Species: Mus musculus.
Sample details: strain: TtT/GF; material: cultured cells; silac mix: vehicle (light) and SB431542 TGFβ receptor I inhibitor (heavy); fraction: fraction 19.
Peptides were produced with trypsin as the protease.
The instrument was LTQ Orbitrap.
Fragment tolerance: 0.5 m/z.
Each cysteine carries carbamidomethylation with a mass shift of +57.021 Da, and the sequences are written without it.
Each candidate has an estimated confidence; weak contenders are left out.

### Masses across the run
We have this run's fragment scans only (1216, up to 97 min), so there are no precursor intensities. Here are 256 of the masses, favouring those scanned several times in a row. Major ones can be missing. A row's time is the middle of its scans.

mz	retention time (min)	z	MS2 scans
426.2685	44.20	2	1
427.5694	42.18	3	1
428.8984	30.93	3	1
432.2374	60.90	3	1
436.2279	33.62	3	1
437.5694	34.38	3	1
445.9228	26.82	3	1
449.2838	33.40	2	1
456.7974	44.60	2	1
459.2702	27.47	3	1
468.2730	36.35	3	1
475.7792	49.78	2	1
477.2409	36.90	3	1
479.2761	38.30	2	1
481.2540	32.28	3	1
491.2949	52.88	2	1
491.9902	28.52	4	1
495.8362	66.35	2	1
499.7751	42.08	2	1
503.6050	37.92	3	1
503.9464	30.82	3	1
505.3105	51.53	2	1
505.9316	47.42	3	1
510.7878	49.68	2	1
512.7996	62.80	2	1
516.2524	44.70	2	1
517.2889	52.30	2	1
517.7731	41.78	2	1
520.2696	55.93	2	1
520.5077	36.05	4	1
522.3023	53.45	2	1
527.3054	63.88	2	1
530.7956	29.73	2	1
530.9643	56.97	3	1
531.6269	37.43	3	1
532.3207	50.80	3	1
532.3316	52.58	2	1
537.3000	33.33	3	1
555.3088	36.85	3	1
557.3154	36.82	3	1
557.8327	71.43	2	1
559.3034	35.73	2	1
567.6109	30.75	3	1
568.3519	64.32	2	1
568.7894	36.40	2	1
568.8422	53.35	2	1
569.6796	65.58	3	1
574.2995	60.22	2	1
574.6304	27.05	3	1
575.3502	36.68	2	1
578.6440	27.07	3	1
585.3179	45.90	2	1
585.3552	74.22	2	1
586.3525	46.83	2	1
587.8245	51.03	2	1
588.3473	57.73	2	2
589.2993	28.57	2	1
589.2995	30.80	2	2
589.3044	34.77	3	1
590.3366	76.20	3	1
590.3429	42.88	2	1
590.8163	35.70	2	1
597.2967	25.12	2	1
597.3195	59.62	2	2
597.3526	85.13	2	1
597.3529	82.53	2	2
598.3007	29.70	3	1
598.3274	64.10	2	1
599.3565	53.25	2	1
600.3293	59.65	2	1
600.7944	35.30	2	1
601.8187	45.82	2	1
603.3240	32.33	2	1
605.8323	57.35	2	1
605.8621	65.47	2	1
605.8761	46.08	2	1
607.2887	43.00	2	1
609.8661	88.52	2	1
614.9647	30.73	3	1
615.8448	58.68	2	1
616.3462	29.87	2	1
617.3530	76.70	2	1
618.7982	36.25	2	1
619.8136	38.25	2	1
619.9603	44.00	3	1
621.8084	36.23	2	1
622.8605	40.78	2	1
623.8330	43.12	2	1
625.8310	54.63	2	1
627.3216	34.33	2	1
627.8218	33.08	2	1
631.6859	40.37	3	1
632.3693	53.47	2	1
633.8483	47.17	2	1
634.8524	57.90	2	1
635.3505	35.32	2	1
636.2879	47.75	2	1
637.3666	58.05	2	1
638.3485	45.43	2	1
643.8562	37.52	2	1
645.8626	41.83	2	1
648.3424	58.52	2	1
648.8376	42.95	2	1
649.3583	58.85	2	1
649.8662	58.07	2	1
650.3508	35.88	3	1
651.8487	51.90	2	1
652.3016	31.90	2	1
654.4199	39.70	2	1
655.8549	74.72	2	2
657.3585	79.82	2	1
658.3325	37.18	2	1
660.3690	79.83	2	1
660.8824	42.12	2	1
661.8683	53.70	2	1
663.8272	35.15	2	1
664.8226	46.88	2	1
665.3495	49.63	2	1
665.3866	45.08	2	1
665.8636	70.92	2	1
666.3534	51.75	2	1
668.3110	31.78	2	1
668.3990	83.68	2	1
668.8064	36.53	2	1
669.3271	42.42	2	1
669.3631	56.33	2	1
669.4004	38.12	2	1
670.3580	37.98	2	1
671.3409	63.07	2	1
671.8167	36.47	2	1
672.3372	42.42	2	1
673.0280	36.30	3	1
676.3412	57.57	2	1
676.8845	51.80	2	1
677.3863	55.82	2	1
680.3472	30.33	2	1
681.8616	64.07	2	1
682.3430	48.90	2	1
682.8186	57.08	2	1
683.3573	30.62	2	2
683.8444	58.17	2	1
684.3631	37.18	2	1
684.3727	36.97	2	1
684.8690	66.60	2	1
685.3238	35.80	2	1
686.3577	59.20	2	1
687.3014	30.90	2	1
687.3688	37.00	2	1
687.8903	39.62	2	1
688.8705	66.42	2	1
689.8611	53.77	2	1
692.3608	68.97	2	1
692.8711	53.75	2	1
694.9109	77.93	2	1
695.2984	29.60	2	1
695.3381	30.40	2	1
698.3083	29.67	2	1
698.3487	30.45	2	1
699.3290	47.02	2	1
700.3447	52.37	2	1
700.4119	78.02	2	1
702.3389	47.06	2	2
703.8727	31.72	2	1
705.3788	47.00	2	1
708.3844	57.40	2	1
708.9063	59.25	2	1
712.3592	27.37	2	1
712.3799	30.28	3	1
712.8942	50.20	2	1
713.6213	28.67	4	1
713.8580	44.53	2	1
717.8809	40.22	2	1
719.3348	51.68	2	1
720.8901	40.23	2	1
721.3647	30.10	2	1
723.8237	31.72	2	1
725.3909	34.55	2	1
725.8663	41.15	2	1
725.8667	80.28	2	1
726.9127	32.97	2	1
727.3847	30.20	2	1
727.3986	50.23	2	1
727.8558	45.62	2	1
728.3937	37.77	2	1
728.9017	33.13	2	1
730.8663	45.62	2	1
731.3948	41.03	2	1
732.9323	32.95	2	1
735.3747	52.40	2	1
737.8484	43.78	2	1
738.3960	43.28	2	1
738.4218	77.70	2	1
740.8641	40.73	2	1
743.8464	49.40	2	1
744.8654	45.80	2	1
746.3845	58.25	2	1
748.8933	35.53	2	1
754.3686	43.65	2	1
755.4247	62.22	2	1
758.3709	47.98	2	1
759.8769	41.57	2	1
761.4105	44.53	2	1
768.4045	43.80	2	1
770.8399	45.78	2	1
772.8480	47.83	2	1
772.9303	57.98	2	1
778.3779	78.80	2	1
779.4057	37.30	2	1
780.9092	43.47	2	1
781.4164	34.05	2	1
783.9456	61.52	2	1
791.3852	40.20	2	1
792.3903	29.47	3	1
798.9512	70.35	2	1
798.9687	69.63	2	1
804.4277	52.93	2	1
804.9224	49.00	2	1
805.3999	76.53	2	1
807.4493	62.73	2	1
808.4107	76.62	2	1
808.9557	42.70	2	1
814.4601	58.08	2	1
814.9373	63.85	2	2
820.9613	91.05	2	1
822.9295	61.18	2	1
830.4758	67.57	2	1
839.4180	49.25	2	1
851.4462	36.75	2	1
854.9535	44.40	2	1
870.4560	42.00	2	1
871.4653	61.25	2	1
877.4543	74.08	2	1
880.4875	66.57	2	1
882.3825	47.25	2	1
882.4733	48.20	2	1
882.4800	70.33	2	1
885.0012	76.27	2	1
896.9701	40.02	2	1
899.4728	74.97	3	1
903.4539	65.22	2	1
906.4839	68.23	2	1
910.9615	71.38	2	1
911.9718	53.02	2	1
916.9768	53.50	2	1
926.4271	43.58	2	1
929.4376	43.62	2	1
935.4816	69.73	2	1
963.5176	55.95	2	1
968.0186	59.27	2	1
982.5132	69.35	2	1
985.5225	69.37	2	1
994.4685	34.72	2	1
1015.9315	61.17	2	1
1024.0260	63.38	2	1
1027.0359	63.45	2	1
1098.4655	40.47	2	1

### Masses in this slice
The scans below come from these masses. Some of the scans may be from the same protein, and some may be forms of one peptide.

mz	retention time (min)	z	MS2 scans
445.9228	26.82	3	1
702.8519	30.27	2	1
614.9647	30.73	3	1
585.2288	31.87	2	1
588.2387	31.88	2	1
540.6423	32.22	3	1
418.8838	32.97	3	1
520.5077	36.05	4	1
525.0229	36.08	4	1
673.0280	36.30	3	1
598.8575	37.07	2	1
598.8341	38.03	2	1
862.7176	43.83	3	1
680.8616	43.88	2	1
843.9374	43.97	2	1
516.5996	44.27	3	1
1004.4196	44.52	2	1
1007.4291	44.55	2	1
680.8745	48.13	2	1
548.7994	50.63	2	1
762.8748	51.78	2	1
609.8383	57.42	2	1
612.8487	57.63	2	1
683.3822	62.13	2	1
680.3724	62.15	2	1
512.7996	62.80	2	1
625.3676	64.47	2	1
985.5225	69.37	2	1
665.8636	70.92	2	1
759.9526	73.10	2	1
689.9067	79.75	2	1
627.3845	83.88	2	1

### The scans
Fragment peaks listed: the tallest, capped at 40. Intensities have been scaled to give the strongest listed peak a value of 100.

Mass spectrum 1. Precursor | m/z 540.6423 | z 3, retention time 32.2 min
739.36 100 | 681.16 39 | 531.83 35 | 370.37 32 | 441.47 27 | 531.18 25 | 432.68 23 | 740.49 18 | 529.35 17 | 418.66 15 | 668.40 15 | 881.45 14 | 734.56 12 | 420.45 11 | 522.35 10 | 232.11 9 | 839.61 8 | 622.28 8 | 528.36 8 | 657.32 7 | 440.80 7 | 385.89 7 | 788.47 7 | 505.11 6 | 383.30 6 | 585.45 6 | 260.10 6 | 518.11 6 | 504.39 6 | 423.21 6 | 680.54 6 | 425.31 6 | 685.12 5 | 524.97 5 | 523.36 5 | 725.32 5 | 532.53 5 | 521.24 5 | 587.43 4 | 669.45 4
Candidate sequences:
1. CVYK[Label:13C(6)]PVQPGPHVVK[Label:13C(6)] (near certain)
Protein: Filamin-B (Flnb, Q80X90)
What each peak is: 585.45: y5; 739.36: y7; 370.37: y7++; 531.83: y10++; 681.16: y12++; 260.10: b2; 423.21: b3; 881.45: b7; 441.47: b7++; 685.12: b12++; 734.56: b13++; 232.11: a2; 529.35: a4; 432.68: b7-NH3++ or b7-H2O++; 740.49: y7 13C

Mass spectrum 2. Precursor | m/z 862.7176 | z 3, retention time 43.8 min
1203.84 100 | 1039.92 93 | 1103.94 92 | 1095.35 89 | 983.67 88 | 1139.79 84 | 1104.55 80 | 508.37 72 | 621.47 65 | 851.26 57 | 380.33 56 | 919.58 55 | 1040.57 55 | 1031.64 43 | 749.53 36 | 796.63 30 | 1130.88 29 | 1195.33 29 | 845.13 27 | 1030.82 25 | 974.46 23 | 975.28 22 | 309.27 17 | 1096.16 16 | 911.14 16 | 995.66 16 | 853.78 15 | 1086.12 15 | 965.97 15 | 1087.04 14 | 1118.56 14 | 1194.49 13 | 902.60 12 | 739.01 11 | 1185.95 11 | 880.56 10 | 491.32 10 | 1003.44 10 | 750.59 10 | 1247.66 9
Candidate sequences:
1. R[Label:13C(6)]PSPDDDLTDEDNDDMQLQAQR[Label:13C(6)] (near certain)
Protein: E3 ubiquitin-protein ligase NEDD4 (Nedd4, P46935)
What each peak is: 309.27: y2; 380.33: y3; 508.37: y4; 621.47: y5; 749.53: y6; 880.56: y7; 995.66: y8; 902.60: b8; 1003.44: b9; 1118.56: b10; 1247.66: b11; 739.01: b13++; 796.63: b14++; 853.78: b15++; 919.58: b16++; 983.67: b17++; 1039.92: b18++; 1103.94: b19++; 1139.79: b20++; 1203.84: b21++; 491.32: y4-NH3; 845.13: b15-H2O++; 974.46: b17-H2O++; 1194.49: b21-H2O++; 750.59: y6 13C

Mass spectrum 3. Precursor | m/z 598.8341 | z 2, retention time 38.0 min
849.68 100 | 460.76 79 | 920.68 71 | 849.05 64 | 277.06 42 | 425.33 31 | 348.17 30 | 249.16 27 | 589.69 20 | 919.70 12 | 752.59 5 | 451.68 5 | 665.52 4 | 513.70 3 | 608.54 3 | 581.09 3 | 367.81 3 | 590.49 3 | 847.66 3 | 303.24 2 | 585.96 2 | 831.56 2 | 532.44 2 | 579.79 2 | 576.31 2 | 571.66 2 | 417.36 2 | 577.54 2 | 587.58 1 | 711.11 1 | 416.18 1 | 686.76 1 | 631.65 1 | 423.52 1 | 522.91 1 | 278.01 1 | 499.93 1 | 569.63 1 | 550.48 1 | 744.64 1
Candidate sequences:
1. YLAPSGPSGTLK[Label:13C(6)] (near certain)
Protein: Fascin (Fscn1, Q61553)
What each peak is: 608.54: y6; 665.52: y7; 752.59: y8; 849.68: y9; 425.33: y9++; 920.68: y10; 460.76: y10++; 348.17: b3; 532.44: b5; 367.81: y8-H2O++; 831.56: y9-H2O; 249.16: a2

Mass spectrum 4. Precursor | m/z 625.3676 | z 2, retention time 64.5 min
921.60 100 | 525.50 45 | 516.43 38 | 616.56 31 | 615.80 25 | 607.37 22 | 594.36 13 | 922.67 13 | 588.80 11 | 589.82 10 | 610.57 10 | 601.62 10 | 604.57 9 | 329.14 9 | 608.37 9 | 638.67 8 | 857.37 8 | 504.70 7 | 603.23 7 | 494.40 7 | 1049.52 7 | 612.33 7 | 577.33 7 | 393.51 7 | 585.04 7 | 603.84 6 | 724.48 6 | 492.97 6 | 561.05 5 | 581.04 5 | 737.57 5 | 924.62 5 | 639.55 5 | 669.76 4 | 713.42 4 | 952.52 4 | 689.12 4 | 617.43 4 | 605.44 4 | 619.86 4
Candidate sequences:
1. SLQPSVLMQLK[Label:13C(6)] (near certain)
Protein: COMM domain-containing protein 5 (Commd5, Q8R395)
What each peak is: 737.57: y6; 921.60: y8; 1049.52: y9; 329.14: b3; 612.33: b6; 516.43: y9-H2O++; 594.36: b6-H2O; 525.50: y4 or y9++; 616.56: parent-H2O++; 922.67: y8 13C

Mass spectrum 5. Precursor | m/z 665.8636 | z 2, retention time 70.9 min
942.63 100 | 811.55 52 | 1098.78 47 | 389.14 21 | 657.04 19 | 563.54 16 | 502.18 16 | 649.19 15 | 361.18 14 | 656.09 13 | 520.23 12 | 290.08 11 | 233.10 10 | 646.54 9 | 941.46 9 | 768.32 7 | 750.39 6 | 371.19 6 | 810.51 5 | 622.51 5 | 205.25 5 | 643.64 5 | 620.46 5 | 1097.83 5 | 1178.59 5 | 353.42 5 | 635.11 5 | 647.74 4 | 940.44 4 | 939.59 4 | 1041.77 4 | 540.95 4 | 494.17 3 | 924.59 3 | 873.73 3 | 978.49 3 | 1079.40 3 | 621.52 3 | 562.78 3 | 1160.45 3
Candidate sequences:
1. TMGVMFTPLTVK[Label:13C(6)] (near certain)
Protein: Eukaryotic translation initiation factor 3 subunit F (Eif3f, Q9DCH4)
What each peak is: 353.42: y3; 563.54: y5; 811.55: y7; 942.63: y8; 1098.78: y10; 233.10: b2; 290.08: b3; 389.14: b4; 520.23: b5; 768.32: b7; 978.49: b9; 1079.40: b10; 1178.59: b11; 924.59: y8-H2O; 371.19: b4-H2O; 502.18: b5-H2O; 649.19: b6-H2O; 750.39: b7-H2O; 1160.45: b11-H2O; 361.18: a4; 657.04: parent-H2O++

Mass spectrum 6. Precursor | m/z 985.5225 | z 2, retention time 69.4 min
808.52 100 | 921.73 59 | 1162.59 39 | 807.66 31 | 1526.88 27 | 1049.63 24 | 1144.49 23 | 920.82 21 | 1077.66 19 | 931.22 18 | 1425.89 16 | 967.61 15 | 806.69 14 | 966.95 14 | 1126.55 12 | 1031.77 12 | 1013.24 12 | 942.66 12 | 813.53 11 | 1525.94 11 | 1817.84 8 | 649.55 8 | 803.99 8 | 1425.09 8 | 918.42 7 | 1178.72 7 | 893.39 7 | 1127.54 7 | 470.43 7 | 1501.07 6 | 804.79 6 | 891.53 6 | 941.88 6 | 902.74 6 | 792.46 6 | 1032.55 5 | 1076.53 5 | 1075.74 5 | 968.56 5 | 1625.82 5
Candidate sequences:
1. TSGVVTSCTGVLPQLSMVK[Label:13C(6)] (near certain)
Protein: DNA replication licensing factor MCM2 (Mcm2, P97310)
What each peak is: 470.43: y4; 808.52: y7; 921.73: y8; 1077.66: y10; 1178.72: y11; 1425.89: y13; 1526.88: y14; 1625.82: y15; 813.53: y15++; 891.53: y17++; 792.46: b8; 893.39: b9; 1049.63: b11; 1162.59: b12; 1501.07: b15; 1817.84: b18; 1144.49: b12-H2O

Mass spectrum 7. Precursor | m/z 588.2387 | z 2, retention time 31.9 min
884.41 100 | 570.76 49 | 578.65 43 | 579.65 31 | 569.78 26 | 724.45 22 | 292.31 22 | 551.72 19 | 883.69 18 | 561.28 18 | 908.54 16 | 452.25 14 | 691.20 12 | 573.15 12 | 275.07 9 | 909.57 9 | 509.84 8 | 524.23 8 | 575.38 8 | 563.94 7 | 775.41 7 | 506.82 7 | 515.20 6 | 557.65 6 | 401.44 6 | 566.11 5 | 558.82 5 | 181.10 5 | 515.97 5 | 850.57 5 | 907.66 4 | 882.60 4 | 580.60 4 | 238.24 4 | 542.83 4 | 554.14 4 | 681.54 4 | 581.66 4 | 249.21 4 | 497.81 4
Candidate sequences:
1. YQCYCYGR[Label:13C(6)] (near certain)
Protein: Fibronectin (Fn1, P11276)
What each peak is: 181.10: y1; 238.24: y2; 401.44: y3; 561.28: y4; 724.45: y5; 884.41: y6; 506.82: y7++; 292.31: b2; 452.25: b3; 775.41: b5; 275.07: b2-NH3

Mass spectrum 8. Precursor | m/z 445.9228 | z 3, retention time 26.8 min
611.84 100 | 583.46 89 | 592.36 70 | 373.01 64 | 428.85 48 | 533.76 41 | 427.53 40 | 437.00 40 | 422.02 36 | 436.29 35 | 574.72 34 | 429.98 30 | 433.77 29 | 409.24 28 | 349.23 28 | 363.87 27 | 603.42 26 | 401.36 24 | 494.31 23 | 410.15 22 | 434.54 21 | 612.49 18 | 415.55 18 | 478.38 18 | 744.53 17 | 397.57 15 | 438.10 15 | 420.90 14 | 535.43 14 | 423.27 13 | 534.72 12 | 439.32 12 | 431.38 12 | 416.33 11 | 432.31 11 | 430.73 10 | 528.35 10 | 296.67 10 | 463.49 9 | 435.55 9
Candidate sequences:
1. LGVR[Label:13C(6)]PSQGGEAPR[Label:13C(6)] (near certain)
Protein: Fibronectin (Fn1, P11276)
What each peak is: 349.23: y3; 478.38: y4; 535.43: y5; 592.36: y6; 296.67: y6++; 533.76: y10++; 583.46: y11++; 611.84: y12++; 744.53: b7; 373.01: b7++; 401.36: b8++; 494.31: b10++

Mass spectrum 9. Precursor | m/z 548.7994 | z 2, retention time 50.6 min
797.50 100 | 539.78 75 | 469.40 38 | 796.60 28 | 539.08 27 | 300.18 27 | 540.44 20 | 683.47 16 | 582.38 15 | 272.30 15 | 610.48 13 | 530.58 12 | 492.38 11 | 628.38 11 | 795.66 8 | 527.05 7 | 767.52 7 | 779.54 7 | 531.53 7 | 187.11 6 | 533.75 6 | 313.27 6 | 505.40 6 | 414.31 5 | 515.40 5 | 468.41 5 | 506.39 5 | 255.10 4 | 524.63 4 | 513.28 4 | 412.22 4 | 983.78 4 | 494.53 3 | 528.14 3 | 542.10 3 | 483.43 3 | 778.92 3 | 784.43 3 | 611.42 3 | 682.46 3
Candidate sequences:
1. LWNTLGVCK[Label:13C(6)] (near certain)
Protein: Small ribosomal subunit protein RACK1 (Rack1, P68040)
What each peak is: 313.27: y2; 412.22: y3; 469.40: y4; 582.38: y5; 683.47: y6; 797.50: y7; 492.38: y8++; 300.18: b2; 414.31: b3; 515.40: b4; 628.38: b5; 784.43: b7; 779.54: y7-H2O; 610.48: b5-H2O; 767.52: b7-NH3; 272.30: a2; 539.78: parent-H2O++

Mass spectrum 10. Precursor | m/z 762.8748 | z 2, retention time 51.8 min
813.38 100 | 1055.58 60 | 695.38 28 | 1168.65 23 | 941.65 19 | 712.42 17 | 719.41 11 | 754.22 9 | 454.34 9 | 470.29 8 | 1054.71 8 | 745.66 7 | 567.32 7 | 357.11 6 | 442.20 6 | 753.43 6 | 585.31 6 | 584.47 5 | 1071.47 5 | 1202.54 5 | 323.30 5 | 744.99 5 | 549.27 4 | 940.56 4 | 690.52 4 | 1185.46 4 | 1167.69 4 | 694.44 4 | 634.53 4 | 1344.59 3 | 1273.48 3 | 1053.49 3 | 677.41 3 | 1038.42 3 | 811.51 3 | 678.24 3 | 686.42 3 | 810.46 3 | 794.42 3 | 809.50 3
Candidate sequences:
1. AGEVINQPMMMAAR[Label:13C(6)] (near certain)
Protein: Vinculin (Vcl, Q64727)
What each peak is: 323.30: y3; 454.34: y4; 585.31: y5; 813.38: y7; 941.65: y8; 1055.58: y9; 1168.65: y10; 634.53: y11++; 357.11: b4; 470.29: b5; 584.47: b6; 712.42: b7; 809.50: b8; 940.56: b9; 1071.47: b10; 1202.54: b11; 1344.59: b13; 694.44: b7-H2O; 695.38: b7-NH3; 1053.49: b10-H2O; 754.22: parent-H2O++

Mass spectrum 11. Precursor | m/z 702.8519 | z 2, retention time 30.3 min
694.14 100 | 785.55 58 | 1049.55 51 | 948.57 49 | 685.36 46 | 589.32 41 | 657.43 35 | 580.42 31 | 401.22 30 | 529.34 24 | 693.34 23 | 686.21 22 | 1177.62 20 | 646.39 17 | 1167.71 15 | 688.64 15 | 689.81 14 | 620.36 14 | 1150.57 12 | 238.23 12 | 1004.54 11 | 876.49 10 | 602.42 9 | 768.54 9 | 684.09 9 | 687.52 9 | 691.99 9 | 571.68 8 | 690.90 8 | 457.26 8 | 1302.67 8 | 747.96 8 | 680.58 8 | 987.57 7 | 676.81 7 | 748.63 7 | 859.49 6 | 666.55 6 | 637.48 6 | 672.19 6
Candidate sequences:
1. INQTYQQQYGR[Label:13C(6)] (near certain)
Protein: Annexin A4 (Anxa4, P97429)
What each peak is: 238.23: y2; 401.22: y3; 529.34: y4; 657.43: y5; 785.55: y6; 948.57: y7; 1049.55: y8; 1177.62: y9; 589.32: y9++; 646.39: y10++; 457.26: b4; 620.36: b5; 876.49: b7; 1004.54: b8; 1167.71: b9; 580.42: y9-H2O++; 637.48: y10-H2O++; 602.42: b5-H2O; 859.49: b7-NH3; 987.57: b8-NH3; 1150.57: b9-NH3; 694.14: parent-H2O++

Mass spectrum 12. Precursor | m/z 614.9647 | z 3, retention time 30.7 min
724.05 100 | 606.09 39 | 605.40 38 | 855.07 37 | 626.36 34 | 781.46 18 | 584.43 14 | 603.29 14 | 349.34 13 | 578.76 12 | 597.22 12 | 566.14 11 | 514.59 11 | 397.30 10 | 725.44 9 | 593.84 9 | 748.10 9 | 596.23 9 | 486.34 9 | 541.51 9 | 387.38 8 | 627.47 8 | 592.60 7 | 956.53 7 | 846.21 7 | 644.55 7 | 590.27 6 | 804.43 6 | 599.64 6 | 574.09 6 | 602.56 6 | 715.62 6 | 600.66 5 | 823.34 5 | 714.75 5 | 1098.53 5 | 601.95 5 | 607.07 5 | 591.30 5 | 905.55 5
Candidate sequences:
1. K[Label:13C(6)]FDPMGQQTCSAHPAR[Label:13C(6)] (near certain)
Protein: H/ACA ribonucleoprotein complex subunit 3 (Nop10, Q9CQS2)
What each peak is: 349.34: y3; 486.34: y4; 644.55: y6; 804.43: y7; 905.55: y8; 724.05: y13++; 781.46: y14++; 855.07: y15++; 397.30: b3; 748.10: b13++; 626.36: y6-H2O; 627.47: y6-H2O 13C

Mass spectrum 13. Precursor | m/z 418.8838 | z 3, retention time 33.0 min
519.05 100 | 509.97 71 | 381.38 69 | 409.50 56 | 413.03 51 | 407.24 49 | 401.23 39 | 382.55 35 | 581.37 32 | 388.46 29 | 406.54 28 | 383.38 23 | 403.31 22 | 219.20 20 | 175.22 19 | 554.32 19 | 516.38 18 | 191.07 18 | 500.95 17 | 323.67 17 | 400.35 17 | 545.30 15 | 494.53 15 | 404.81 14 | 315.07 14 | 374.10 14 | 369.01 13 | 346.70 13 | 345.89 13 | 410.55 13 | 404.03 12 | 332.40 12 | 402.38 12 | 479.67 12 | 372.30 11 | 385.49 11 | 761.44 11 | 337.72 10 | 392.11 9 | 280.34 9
Candidate sequences:
1. FACHSASLTVR[Label:13C(6)] (near certain)
Protein: Non-POU domain-containing octamer-binding protein (Nono, Q99K48)
What each peak is: 280.34: y2; 381.38: y3; 494.53: y4; 581.37: y5; 519.05: y9++; 554.32: y10++; 219.20: b2; 516.38: b4; 337.72: b6++; 761.44: b7; 372.30: b7-H2O++; 413.03: parent-H2O+++

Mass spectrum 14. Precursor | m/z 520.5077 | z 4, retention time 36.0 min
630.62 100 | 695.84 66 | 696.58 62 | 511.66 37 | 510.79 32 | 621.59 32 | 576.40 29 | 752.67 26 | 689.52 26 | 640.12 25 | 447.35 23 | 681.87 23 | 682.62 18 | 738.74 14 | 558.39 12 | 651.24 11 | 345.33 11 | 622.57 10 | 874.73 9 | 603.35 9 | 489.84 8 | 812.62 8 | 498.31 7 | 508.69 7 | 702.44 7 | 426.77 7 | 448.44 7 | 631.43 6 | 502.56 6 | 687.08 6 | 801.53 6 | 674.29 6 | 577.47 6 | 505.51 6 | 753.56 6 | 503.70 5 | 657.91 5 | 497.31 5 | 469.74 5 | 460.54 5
Candidate sequences:
1. RGQTCVVHYTGMLEDGKK (near certain)
Protein: Peptidyl-prolyl cis-trans isomerase FKBP1A (Fkbp1a, P26883)
What each peak is: 447.35: y4; 576.40: y5; 345.33: y6++; 489.84: y9++; 640.12: y11++; 603.35: b5; 702.44: b6; 801.53: b7; 630.62: b11++; 695.84: b12++; 752.67: b13++; 874.73: b15++; 558.39: y5-H2O; 621.59: b11-H2O++; 689.52: y6 or y12++; 448.44: y4 13C; 577.47: y5 13C

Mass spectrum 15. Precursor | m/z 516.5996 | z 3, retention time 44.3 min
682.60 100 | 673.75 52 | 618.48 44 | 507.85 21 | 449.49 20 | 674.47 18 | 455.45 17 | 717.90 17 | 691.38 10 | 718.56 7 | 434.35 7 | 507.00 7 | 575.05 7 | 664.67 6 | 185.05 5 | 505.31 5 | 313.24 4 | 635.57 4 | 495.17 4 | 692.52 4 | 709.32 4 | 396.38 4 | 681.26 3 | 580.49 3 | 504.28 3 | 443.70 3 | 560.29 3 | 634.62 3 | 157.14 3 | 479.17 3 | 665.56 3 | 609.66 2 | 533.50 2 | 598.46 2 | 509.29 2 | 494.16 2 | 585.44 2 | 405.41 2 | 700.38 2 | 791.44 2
Candidate sequences:
1. LAQSNGWGVMVSHR[Label:13C(6)] (near certain)
Protein: Alpha-enolase (Eno1, P17182) (or a close relative)
What each peak is: 405.41: y3; 504.28: y4; 791.44: y7; 396.38: y7++; 575.05: y10++; 618.48: y11++; 682.60: y12++; 455.45: y12+++; 717.90: y13++; 185.05: b2; 313.24: b3; 449.49: y12-H2O+++; 673.75: y12-H2O++ or y12-NH3++

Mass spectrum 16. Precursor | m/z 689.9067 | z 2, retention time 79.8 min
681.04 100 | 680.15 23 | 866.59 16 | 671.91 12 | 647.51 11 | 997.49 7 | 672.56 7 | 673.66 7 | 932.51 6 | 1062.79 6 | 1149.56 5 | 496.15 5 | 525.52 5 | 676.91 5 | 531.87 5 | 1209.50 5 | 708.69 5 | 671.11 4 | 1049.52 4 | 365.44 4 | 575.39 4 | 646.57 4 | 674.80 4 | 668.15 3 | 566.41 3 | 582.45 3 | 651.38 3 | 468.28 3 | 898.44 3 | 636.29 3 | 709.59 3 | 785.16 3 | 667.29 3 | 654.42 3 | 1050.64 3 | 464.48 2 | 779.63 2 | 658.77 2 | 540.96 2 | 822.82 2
Candidate sequences:
1. QTSPVSAMLVLVK[Label:13C(6)] (near certain)
Protein: EGF-containing fibulin-like extracellular matrix protein 1 (Efemp1, Q8BPB5)
What each peak is: 365.44: y3; 464.48: y4; 708.69: y6; 779.63: y7; 866.59: y8; 1062.79: y10; 531.87: y10++; 575.39: y11++; 582.45: b6-H2O; 654.42: b7-NH3; 898.44: b9-NH3; 997.49: b10-NH3; 681.04: parent-H2O++; 709.59: y6 13C

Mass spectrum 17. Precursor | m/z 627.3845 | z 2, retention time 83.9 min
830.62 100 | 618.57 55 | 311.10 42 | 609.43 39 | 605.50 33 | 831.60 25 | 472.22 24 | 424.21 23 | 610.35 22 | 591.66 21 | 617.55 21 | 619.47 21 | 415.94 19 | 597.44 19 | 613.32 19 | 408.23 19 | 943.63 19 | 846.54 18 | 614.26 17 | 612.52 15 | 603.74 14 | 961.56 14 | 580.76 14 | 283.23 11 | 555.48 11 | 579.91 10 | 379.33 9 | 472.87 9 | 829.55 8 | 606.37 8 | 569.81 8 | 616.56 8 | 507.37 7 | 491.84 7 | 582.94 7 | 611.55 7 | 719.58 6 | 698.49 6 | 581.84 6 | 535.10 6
Candidate sequences:
1. FYLPILVPSAK[Label:13C(6)] (near certain)
Protein: Glycosyltransferase 8 domain-containing protein 1 (Glt8d1, Q6NSU3)
What each peak is: 408.23: y4; 507.37: y5; 830.62: y8; 415.94: y8++; 943.63: y9; 472.22: y9++; 424.21: b3; 846.54: b7; 283.23: a2; 719.58: a6; 311.10: b2 or y3; 618.57: parent-H2O++; 831.60: y8 13C

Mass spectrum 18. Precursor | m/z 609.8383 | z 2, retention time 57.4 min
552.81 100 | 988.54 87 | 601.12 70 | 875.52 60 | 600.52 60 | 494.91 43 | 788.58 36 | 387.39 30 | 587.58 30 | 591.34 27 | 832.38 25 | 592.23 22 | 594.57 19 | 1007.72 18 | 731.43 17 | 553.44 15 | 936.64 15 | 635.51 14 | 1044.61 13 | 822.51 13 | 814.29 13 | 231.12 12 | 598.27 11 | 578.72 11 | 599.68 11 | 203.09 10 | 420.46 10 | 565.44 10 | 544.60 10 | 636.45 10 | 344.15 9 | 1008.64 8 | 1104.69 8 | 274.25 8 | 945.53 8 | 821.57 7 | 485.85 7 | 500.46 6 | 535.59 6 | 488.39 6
Candidate sequences:
1. MVLSGCAIIVR (near certain)
Protein: Staphylococcal nuclease domain-containing protein 1 (Snd1, Q78PY7)
What each peak is: 274.25: y2; 387.39: y3; 500.46: y4; 731.43: y6; 788.58: y7; 875.52: y8; 988.54: y9; 494.91: y9++; 544.60: y10++; 231.12: b2; 344.15: b3; 488.39: b5; 832.38: b8; 945.53: b9; 1044.61: b10; 553.44: y5-H2O; 485.85: y9-H2O++; 535.59: y10-H2O++; 203.09: a2; 601.12: parent-H2O++

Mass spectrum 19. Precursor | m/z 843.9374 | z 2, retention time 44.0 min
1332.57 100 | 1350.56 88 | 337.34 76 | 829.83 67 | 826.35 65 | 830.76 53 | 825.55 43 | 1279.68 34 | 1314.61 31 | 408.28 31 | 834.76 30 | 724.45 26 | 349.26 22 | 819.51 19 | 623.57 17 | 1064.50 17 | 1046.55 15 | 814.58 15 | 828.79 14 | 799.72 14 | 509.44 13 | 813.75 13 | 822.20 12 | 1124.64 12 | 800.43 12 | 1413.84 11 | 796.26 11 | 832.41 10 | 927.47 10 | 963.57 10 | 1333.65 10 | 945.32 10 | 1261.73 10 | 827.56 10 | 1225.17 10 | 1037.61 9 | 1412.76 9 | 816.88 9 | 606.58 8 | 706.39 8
Candidate sequences:
1. STAAMTSTVLTNTAPSK[Label:13C(6)] (near certain)
Protein: Mitochondrial antiviral-signaling protein (Mavs, Q8VCF0)
What each peak is: 337.34: y3; 408.28: y4; 509.44: y5; 623.57: y6; 724.45: y7; 1037.61: y10; 1124.64: y11; 800.43: y16++; 963.57: b10; 1064.50: b11; 1279.68: b13; 1350.56: b14; 706.39: y7-H2O; 819.51: y8-H2O; 832.41: b9-H2O; 1046.55: b11-H2O; 1261.73: b13-H2O; 1332.57: b14-H2O; 834.76: parent-H2O++

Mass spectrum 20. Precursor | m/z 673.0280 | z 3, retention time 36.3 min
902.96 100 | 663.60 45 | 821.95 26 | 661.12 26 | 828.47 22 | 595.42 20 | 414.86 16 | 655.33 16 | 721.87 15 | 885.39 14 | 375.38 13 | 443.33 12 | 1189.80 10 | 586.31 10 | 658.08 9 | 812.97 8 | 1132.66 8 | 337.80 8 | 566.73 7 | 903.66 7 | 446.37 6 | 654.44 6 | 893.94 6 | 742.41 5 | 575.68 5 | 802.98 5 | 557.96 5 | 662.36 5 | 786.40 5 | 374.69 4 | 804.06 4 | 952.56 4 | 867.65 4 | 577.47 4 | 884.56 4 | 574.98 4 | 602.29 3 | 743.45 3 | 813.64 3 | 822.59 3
Candidate sequences:
1. IVAER[Label:13C(6)]PGTNSTGPGPMAPPR[Label:13C(6)] (near certain)
Protein: Transcription intermediary factor 1-beta (Trim28, Q62318)
What each peak is: 375.38: y3; 446.37: y4; 577.47: y5; 337.80: y6++; 828.47: y8; 414.86: y8++; 885.39: y9; 443.33: y9++; 721.87: y15++; 802.98: y16++; 902.96: y18++; 952.56: y19++; 1132.66: b11; 1189.80: b12; 595.42: b12++; 786.40: b16++; 821.95: b17++; 654.44: b6-H2O; 655.33: b6-NH3; 557.96: b11-H2O++; 663.60: b14-H2O++; 812.97: b17-H2O++

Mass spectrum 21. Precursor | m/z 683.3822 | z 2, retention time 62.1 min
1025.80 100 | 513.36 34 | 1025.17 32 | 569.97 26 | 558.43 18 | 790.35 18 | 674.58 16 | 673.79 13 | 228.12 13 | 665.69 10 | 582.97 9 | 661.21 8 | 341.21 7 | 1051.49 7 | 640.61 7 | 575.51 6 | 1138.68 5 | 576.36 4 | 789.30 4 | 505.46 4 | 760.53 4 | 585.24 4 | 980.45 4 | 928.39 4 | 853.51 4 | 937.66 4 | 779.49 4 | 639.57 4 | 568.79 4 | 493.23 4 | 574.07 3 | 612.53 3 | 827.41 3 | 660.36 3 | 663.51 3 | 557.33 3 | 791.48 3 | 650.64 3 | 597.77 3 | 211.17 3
Candidate sequences:
1. LNIPTTNVFANR[Label:13C(6)] (near certain)
Protein: Phosphoserine phosphatase (Psph, Q99LS3)
What each peak is: 513.36: y4; 827.41: y7; 928.39: y8; 1025.80: y9; 1138.68: y10; 569.97: y10++; 228.12: b2; 341.21: b3; 853.51: b8; 211.17: b2-NH3; 674.58: parent-H2O++

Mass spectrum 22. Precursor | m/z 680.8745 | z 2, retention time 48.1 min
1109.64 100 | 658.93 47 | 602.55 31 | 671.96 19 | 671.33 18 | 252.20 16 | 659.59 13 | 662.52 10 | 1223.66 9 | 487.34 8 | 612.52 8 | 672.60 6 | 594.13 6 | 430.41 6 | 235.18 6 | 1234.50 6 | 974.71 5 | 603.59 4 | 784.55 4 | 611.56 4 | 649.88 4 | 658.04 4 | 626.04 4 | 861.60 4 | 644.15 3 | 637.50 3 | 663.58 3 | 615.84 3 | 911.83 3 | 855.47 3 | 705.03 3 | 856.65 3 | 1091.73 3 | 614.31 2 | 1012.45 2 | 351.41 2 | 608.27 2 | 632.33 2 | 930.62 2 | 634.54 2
Candidate sequences:
1. HNPTSNVLFLGR[Label:13C(6)] (near certain)
Protein: Leukocyte elastase inhibitor A (Serpinb1a, Q9D154)
What each peak is: 351.41: y3; 611.56: y5; 1012.45: y9; 1109.64: y10; 1223.66: y11; 612.52: y11++; 252.20: b2; 1091.73: y10-H2O; 235.18: b2-NH3; 671.96: parent-H2O++

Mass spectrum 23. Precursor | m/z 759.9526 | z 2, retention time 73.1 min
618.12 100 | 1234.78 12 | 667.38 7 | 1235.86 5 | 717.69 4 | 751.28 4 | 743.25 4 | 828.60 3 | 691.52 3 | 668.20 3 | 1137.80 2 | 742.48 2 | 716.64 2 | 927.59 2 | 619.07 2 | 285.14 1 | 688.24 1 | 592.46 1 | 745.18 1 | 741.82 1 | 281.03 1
Candidate sequences:
1. GQVPPLVTTNFLVK[Label:13C(6)] (very likely)
Protein: SEC24 homolog C, COPII coat complex component (Sec24c, G3X972)
What each peak is: 828.60: y7; 1137.80: y10; 1234.78: y11; 618.12: y11++; 667.38: y12++; 592.46: b6; 691.52: b7; 751.28: parent-H2O++; 1235.86: y11 13C

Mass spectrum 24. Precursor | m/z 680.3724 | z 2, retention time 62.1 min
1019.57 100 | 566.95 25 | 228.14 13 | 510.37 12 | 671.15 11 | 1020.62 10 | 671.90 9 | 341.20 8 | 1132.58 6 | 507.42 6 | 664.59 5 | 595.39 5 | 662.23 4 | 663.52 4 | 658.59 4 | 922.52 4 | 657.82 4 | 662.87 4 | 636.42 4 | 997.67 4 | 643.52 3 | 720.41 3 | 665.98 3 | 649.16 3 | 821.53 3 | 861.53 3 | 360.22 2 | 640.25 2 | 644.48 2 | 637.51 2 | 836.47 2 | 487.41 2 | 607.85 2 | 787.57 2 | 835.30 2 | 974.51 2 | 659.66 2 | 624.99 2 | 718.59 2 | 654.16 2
Compared with scan 21, this peptide measures about 6.02 Da lighter. Shared peaks include scan 21's b2 and b3. Moved by the same mass: that scan's y4 to 507.42, y7 to 821.53, y8 to 922.52, y9 to 1019.57, y10 to 1132.58.
Candidate sequences:
1. LNIPTTNVFANR (near certain)
Protein: Phosphoserine phosphatase (Psph, Q99LS3)
What each peak is: 360.22: y3; 507.42: y4; 720.41: y6; 821.53: y7; 922.52: y8; 1019.57: y9; 510.37: y9++; 1132.58: y10; 566.95: y10++; 228.14: b2; 341.20: b3; 836.47: b8-NH3; 671.15: parent-H2O++; 1020.62: y9 13C

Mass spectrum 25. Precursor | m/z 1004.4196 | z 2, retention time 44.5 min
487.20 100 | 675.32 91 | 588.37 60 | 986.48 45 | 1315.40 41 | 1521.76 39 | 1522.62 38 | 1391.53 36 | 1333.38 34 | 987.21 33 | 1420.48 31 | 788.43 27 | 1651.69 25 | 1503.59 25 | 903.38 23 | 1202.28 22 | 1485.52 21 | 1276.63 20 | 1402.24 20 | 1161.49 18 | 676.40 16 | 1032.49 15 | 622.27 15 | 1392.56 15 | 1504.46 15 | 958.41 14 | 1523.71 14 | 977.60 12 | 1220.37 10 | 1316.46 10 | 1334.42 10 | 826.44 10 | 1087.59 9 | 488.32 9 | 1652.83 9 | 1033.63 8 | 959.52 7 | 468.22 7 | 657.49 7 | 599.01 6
Candidate sequences:
1. EAGVEMDDEEDLSTPNEK (near certain)
Protein: Aspartate--tRNA ligase, cytoplasmic (Dars1, Q922B2)
What each peak is: 487.20: y4; 588.37: y5; 675.32: y6; 788.43: y7; 903.38: y8; 1032.49: y9; 1161.49: y10; 1276.63: y11; 1391.53: y12; 1522.62: y13; 1651.69: y14; 826.44: y14++; 1220.37: b11; 1333.38: b12; 1420.48: b13; 1521.76: b14; 657.49: y6-H2O; 468.22: b5-H2O; 599.01: b6-H2O; 958.41: b9-H2O; 1202.28: b11-H2O; 1315.40: b12-H2O; 1503.59: b14-H2O; 488.32: y4 13C; 676.40: y6 13C; 959.52: b9-H2O 13C; 1033.63: y9 13C; 1316.46: b12-H2O 13C; 1334.42: b12 13C; 1392.56: y12 13C; 1504.46: b14-H2O 13C; 1523.71: y13 13C; 1652.83: y14 13C

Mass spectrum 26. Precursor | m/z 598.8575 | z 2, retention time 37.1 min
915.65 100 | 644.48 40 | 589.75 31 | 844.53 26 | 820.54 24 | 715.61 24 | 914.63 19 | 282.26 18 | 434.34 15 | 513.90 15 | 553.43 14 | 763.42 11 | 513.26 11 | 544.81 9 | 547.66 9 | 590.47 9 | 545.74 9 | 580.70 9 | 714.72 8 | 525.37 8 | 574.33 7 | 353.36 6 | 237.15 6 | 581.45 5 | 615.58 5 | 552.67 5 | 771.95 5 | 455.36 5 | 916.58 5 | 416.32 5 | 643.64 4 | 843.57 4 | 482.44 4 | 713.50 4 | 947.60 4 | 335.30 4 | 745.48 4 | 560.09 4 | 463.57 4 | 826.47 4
Candidate sequences:
1. FK[Label:13C(6)]AEAPLPSPK[Label:13C(6)] (near certain)
Protein: AHNAK nucleoprotein (Ahnak, E9Q616)
What each peak is: 434.34: y4; 644.48: y6; 715.61: y7; 844.53: y8; 915.65: y9; 282.26: b2; 353.36: b3; 482.44: b4; 553.43: b5; 763.42: b7; 947.60: b9; 416.32: y4-H2O; 826.47: y8-H2O; 335.30: b3-H2O; 745.48: b7-H2O; 843.57: b8-NH3; 589.75: parent-H2O++; 916.58: y9 13C

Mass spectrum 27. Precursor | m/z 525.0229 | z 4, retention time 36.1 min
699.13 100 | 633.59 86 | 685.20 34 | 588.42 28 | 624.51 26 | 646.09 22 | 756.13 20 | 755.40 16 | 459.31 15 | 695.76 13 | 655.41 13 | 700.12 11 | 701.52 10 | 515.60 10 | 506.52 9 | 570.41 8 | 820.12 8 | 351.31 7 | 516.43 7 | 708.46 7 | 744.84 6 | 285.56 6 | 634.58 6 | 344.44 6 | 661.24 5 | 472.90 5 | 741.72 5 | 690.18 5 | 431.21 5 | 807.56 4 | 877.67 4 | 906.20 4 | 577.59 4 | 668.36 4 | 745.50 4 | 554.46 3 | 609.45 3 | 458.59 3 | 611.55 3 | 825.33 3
Candidate sequences:
1. R[Label:13C(6)]GQTCVVHYTGMLEDGK[Label:13C(6)]K[Label:13C(6)] (near certain)
Protein: Peptidyl-prolyl cis-trans isomerase FKBP1A (Fkbp1a, P26883)
What each peak is: 344.44: y3; 459.31: y4; 588.42: y5; 701.52: y6; 351.31: y6++; 577.59: y10++; 646.09: y11++; 695.76: y12++; 609.45: b5; 708.46: b6; 807.56: b7; 472.90: b8++; 554.46: b9++; 633.59: b11++; 699.13: b12++; 755.40: b13++; 820.12: b14++; 877.67: b15++; 906.20: b16++; 570.41: y5-H2O; 624.51: b11-H2O++

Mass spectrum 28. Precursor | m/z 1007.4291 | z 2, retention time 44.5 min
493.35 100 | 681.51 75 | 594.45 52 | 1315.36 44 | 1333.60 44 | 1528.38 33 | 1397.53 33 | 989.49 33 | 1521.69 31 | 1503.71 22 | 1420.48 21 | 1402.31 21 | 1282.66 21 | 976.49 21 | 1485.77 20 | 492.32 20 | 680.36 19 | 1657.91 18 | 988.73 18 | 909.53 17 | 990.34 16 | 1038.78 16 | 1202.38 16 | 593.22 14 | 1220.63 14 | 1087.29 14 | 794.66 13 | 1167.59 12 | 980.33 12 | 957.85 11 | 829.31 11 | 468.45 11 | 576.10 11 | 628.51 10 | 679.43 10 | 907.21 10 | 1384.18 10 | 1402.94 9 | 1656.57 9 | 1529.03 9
Compared with scan 25, this peptide measures about 6.02 Da heavier. The peaks in common include that scan's b11, b12, b13 and b14. Moved by the same mass: that scan's y4 to 493.35, y5 to 594.45, y6 to 681.51, y7 to 794.66, y8 to 909.53.
Candidate sequences:
1. EAGVEMDDEEDLSTPNEK[Label:13C(6)] (near certain)
Protein: Aspartate--tRNA ligase, cytoplasmic (Dars1, Q922B2)
What each peak is: 493.35: y4; 594.45: y5; 681.51: y6; 794.66: y7; 909.53: y8; 1038.78: y9; 1167.59: y10; 1282.66: y11; 1397.53: y12; 1528.38: y13; 1657.91: y14; 976.49: b9; 1220.63: b11; 1333.60: b12; 1420.48: b13; 1521.69: b14; 468.45: b5-H2O; 829.31: b8-H2O; 1202.38: b11-H2O; 1503.71: b14-H2O

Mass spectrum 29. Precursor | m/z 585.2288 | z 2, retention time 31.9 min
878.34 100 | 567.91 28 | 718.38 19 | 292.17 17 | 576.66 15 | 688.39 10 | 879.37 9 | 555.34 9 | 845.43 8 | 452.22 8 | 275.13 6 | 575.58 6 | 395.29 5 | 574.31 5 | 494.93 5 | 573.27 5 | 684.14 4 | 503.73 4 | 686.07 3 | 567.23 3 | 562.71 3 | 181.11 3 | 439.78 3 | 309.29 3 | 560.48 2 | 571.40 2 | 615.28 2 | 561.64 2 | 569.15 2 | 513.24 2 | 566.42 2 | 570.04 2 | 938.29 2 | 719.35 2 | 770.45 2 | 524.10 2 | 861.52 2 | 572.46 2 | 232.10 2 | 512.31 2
Relative to scan 7, this peptide measures about 6.02 Da lighter. The peaks in common include scan 7's b2 and b3. Moved by the same mass, divided by the ion's charge: that scan's y3 to 395.29, y4 to 555.34, y5 to 718.38, y6 to 878.34, y7++ to 503.73.
Candidate sequences:
1. YQCYCYGR (near certain)
Protein: Fibronectin (Fn1, P11276)
What each peak is: 395.29: y3; 555.34: y4; 718.38: y5; 878.34: y6; 439.78: y6++; 503.73: y7++; 292.17: b2; 452.22: b3; 615.28: b4; 275.13: b2-NH3; 719.35: y5 13C; 879.37: y6 13C

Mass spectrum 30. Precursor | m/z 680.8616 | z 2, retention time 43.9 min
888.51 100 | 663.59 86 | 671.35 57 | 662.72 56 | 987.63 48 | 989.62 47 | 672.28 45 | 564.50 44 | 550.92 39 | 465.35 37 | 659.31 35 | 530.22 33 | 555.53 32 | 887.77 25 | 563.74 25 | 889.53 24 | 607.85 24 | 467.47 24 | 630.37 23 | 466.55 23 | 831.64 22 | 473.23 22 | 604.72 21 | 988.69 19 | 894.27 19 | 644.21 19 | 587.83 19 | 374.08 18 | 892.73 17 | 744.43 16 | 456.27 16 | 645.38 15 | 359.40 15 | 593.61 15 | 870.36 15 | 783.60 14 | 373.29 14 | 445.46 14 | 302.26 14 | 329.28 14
Candidate sequences:
1. LFIVGSNSSSSTR[Label:13C(6)] (near certain)
Protein: Glutamate--cysteine ligase regulatory subunit (Gclm, O09172)
What each peak is: 456.27: y4; 630.37: y6; 744.43: y7; 831.64: y8; 888.51: y9; 987.63: y10; 550.92: y11++; 374.08: b3; 473.23: b4; 530.22: b5; 445.46: a4; 889.53: y9 13C; 988.69: y10 13C

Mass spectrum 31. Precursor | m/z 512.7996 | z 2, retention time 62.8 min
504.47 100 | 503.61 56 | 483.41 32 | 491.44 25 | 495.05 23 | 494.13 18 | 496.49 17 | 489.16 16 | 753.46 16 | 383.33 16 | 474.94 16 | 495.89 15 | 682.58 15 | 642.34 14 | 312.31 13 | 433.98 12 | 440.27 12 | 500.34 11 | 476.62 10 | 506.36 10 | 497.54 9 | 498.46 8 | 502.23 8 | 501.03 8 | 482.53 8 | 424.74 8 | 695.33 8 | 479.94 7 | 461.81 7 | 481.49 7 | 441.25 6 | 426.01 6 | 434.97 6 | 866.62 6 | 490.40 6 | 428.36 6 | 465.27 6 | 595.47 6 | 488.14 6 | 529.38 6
Candidate sequences:
1. SALASVLAMR[Label:13C(6)] (near certain)
Protein: Protein PML (Pml, Q60953)
What each peak is: 312.31: y2; 383.33: y3; 496.49: y4; 595.47: y5; 682.58: y6; 753.46: y7; 866.62: y8; 433.98: y8++; 529.38: b6; 642.34: b7; 503.61: parent-H2O++

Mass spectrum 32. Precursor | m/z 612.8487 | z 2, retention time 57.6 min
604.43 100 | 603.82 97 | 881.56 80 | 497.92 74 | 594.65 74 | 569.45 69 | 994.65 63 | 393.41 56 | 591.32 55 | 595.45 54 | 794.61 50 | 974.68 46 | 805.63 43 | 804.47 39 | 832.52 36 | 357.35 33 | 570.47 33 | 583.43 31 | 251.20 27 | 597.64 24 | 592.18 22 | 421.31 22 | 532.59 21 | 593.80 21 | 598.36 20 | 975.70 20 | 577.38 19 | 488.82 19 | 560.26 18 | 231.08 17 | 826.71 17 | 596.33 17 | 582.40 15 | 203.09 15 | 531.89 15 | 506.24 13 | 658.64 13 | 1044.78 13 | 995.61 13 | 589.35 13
Compared with scan 18, the neutral mass is about 6.02 Da heavier. Recurring here: scan 18's b2, b8 and b10. Moved by the same mass, divided by the ion's charge: scan 18's y3 to 393.41, y7 to 794.61, y8 to 881.56, y9 to 994.65, y9++ to 497.92.
Candidate sequences:
1. MVLSGCAIIVR[Label:13C(6)] (near certain)
Protein: Staphylococcal nuclease domain-containing protein 1 (Snd1, Q78PY7)
What each peak is: 393.41: y3; 577.38: y5; 794.61: y7; 881.56: y8; 994.65: y9; 497.92: y9++; 231.08: b2; 832.52: b8; 1044.78: b10; 203.09: a2; 603.82: parent-H2O++; 995.61: y9 13C

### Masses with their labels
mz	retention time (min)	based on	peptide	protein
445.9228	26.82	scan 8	LGVR[Label:13C(6)]PSQGGEAPR[Label:13C(6)]	Fn1
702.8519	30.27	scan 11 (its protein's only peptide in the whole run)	INQTYQQQYGR[Label:13C(6)]	Anxa4 (rests on one peptide)
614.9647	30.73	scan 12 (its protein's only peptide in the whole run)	K[Label:13C(6)]FDPMGQQTCSAHPAR[Label:13C(6)]	Nop10 (rests on one peptide)
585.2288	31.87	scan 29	YQCYCYGR	Fn1
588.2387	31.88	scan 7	YQCYCYGR[Label:13C(6)]	Fn1
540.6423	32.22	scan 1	CVYK[Label:13C(6)]PVQPGPHVVK[Label:13C(6)]	Flnb
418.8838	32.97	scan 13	FACHSASLTVR[Label:13C(6)]	Nono
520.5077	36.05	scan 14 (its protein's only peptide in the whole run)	RGQTCVVHYTGMLEDGKK	Fkbp1a (rests on one peptide)
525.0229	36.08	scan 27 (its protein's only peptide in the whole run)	R[Label:13C(6)]GQTCVVHYTGMLEDGK[Label:13C(6)]K[Label:13C(6)]	Fkbp1a (rests on one peptide)
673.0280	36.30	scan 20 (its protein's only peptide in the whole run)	IVAER[Label:13C(6)]PGTNSTGPGPMAPPR[Label:13C(6)]	Trim28 (rests on one peptide)
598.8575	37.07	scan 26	FK[Label:13C(6)]AEAPLPSPK[Label:13C(6)]	Ahnak
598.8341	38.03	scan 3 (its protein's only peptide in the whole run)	YLAPSGPSGTLK[Label:13C(6)]	Fscn1 (rests on one peptide)
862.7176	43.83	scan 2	R[Label:13C(6)]PSPDDDLTDEDNDDMQLQAQR[Label:13C(6)]	Nedd4
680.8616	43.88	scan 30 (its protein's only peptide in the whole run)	LFIVGSNSSSSTR[Label:13C(6)]	Gclm (rests on one peptide)
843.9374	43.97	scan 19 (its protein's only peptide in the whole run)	STAAMTSTVLTNTAPSK[Label:13C(6)]	Mavs (rests on one peptide)
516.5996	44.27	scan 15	LAQSNGWGVMVSHR[Label:13C(6)]	Eno1 (or a close relative)
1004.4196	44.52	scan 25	EAGVEMDDEEDLSTPNEK	Dars1
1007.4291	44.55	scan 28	EAGVEMDDEEDLSTPNEK[Label:13C(6)]	Dars1
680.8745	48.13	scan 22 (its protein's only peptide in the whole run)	HNPTSNVLFLGR[Label:13C(6)]	Serpinb1a (rests on one peptide)
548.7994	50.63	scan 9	LWNTLGVCK[Label:13C(6)]	Rack1
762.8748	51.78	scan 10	AGEVINQPMMMAAR[Label:13C(6)]	Vcl
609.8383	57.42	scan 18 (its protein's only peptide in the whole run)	MVLSGCAIIVR	Snd1 (rests on one peptide)
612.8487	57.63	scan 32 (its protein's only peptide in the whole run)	MVLSGCAIIVR[Label:13C(6)]	Snd1 (rests on one peptide)
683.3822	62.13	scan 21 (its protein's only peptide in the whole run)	LNIPTTNVFANR[Label:13C(6)]	Psph (rests on one peptide)
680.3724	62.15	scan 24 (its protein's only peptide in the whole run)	LNIPTTNVFANR	Psph (rests on one peptide)
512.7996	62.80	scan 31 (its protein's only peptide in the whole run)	SALASVLAMR[Label:13C(6)]	Pml (rests on one peptide)
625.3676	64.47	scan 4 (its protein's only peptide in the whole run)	SLQPSVLMQLK[Label:13C(6)]	Commd5 (rests on one peptide)
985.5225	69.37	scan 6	TSGVVTSCTGVLPQLSMVK[Label:13C(6)]	Mcm2
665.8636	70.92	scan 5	TMGVMFTPLTVK[Label:13C(6)]	Eif3f
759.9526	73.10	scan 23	GQVPPLVTTNFLVK[Label:13C(6)]	Sec24c
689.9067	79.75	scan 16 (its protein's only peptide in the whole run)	QTSPVSAMLVLVK[Label:13C(6)]	Efemp1 (rests on one peptide)
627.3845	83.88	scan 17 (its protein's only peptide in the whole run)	FYLPILVPSAK[Label:13C(6)]	Glt8d1 (rests on one peptide)

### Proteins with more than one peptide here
- Scans 7, 8 and 29: 2 peptides of Fibronectin (Fn1, P11276). These scans cover residues 585-592 and 1116-1128 of its 2477 residues.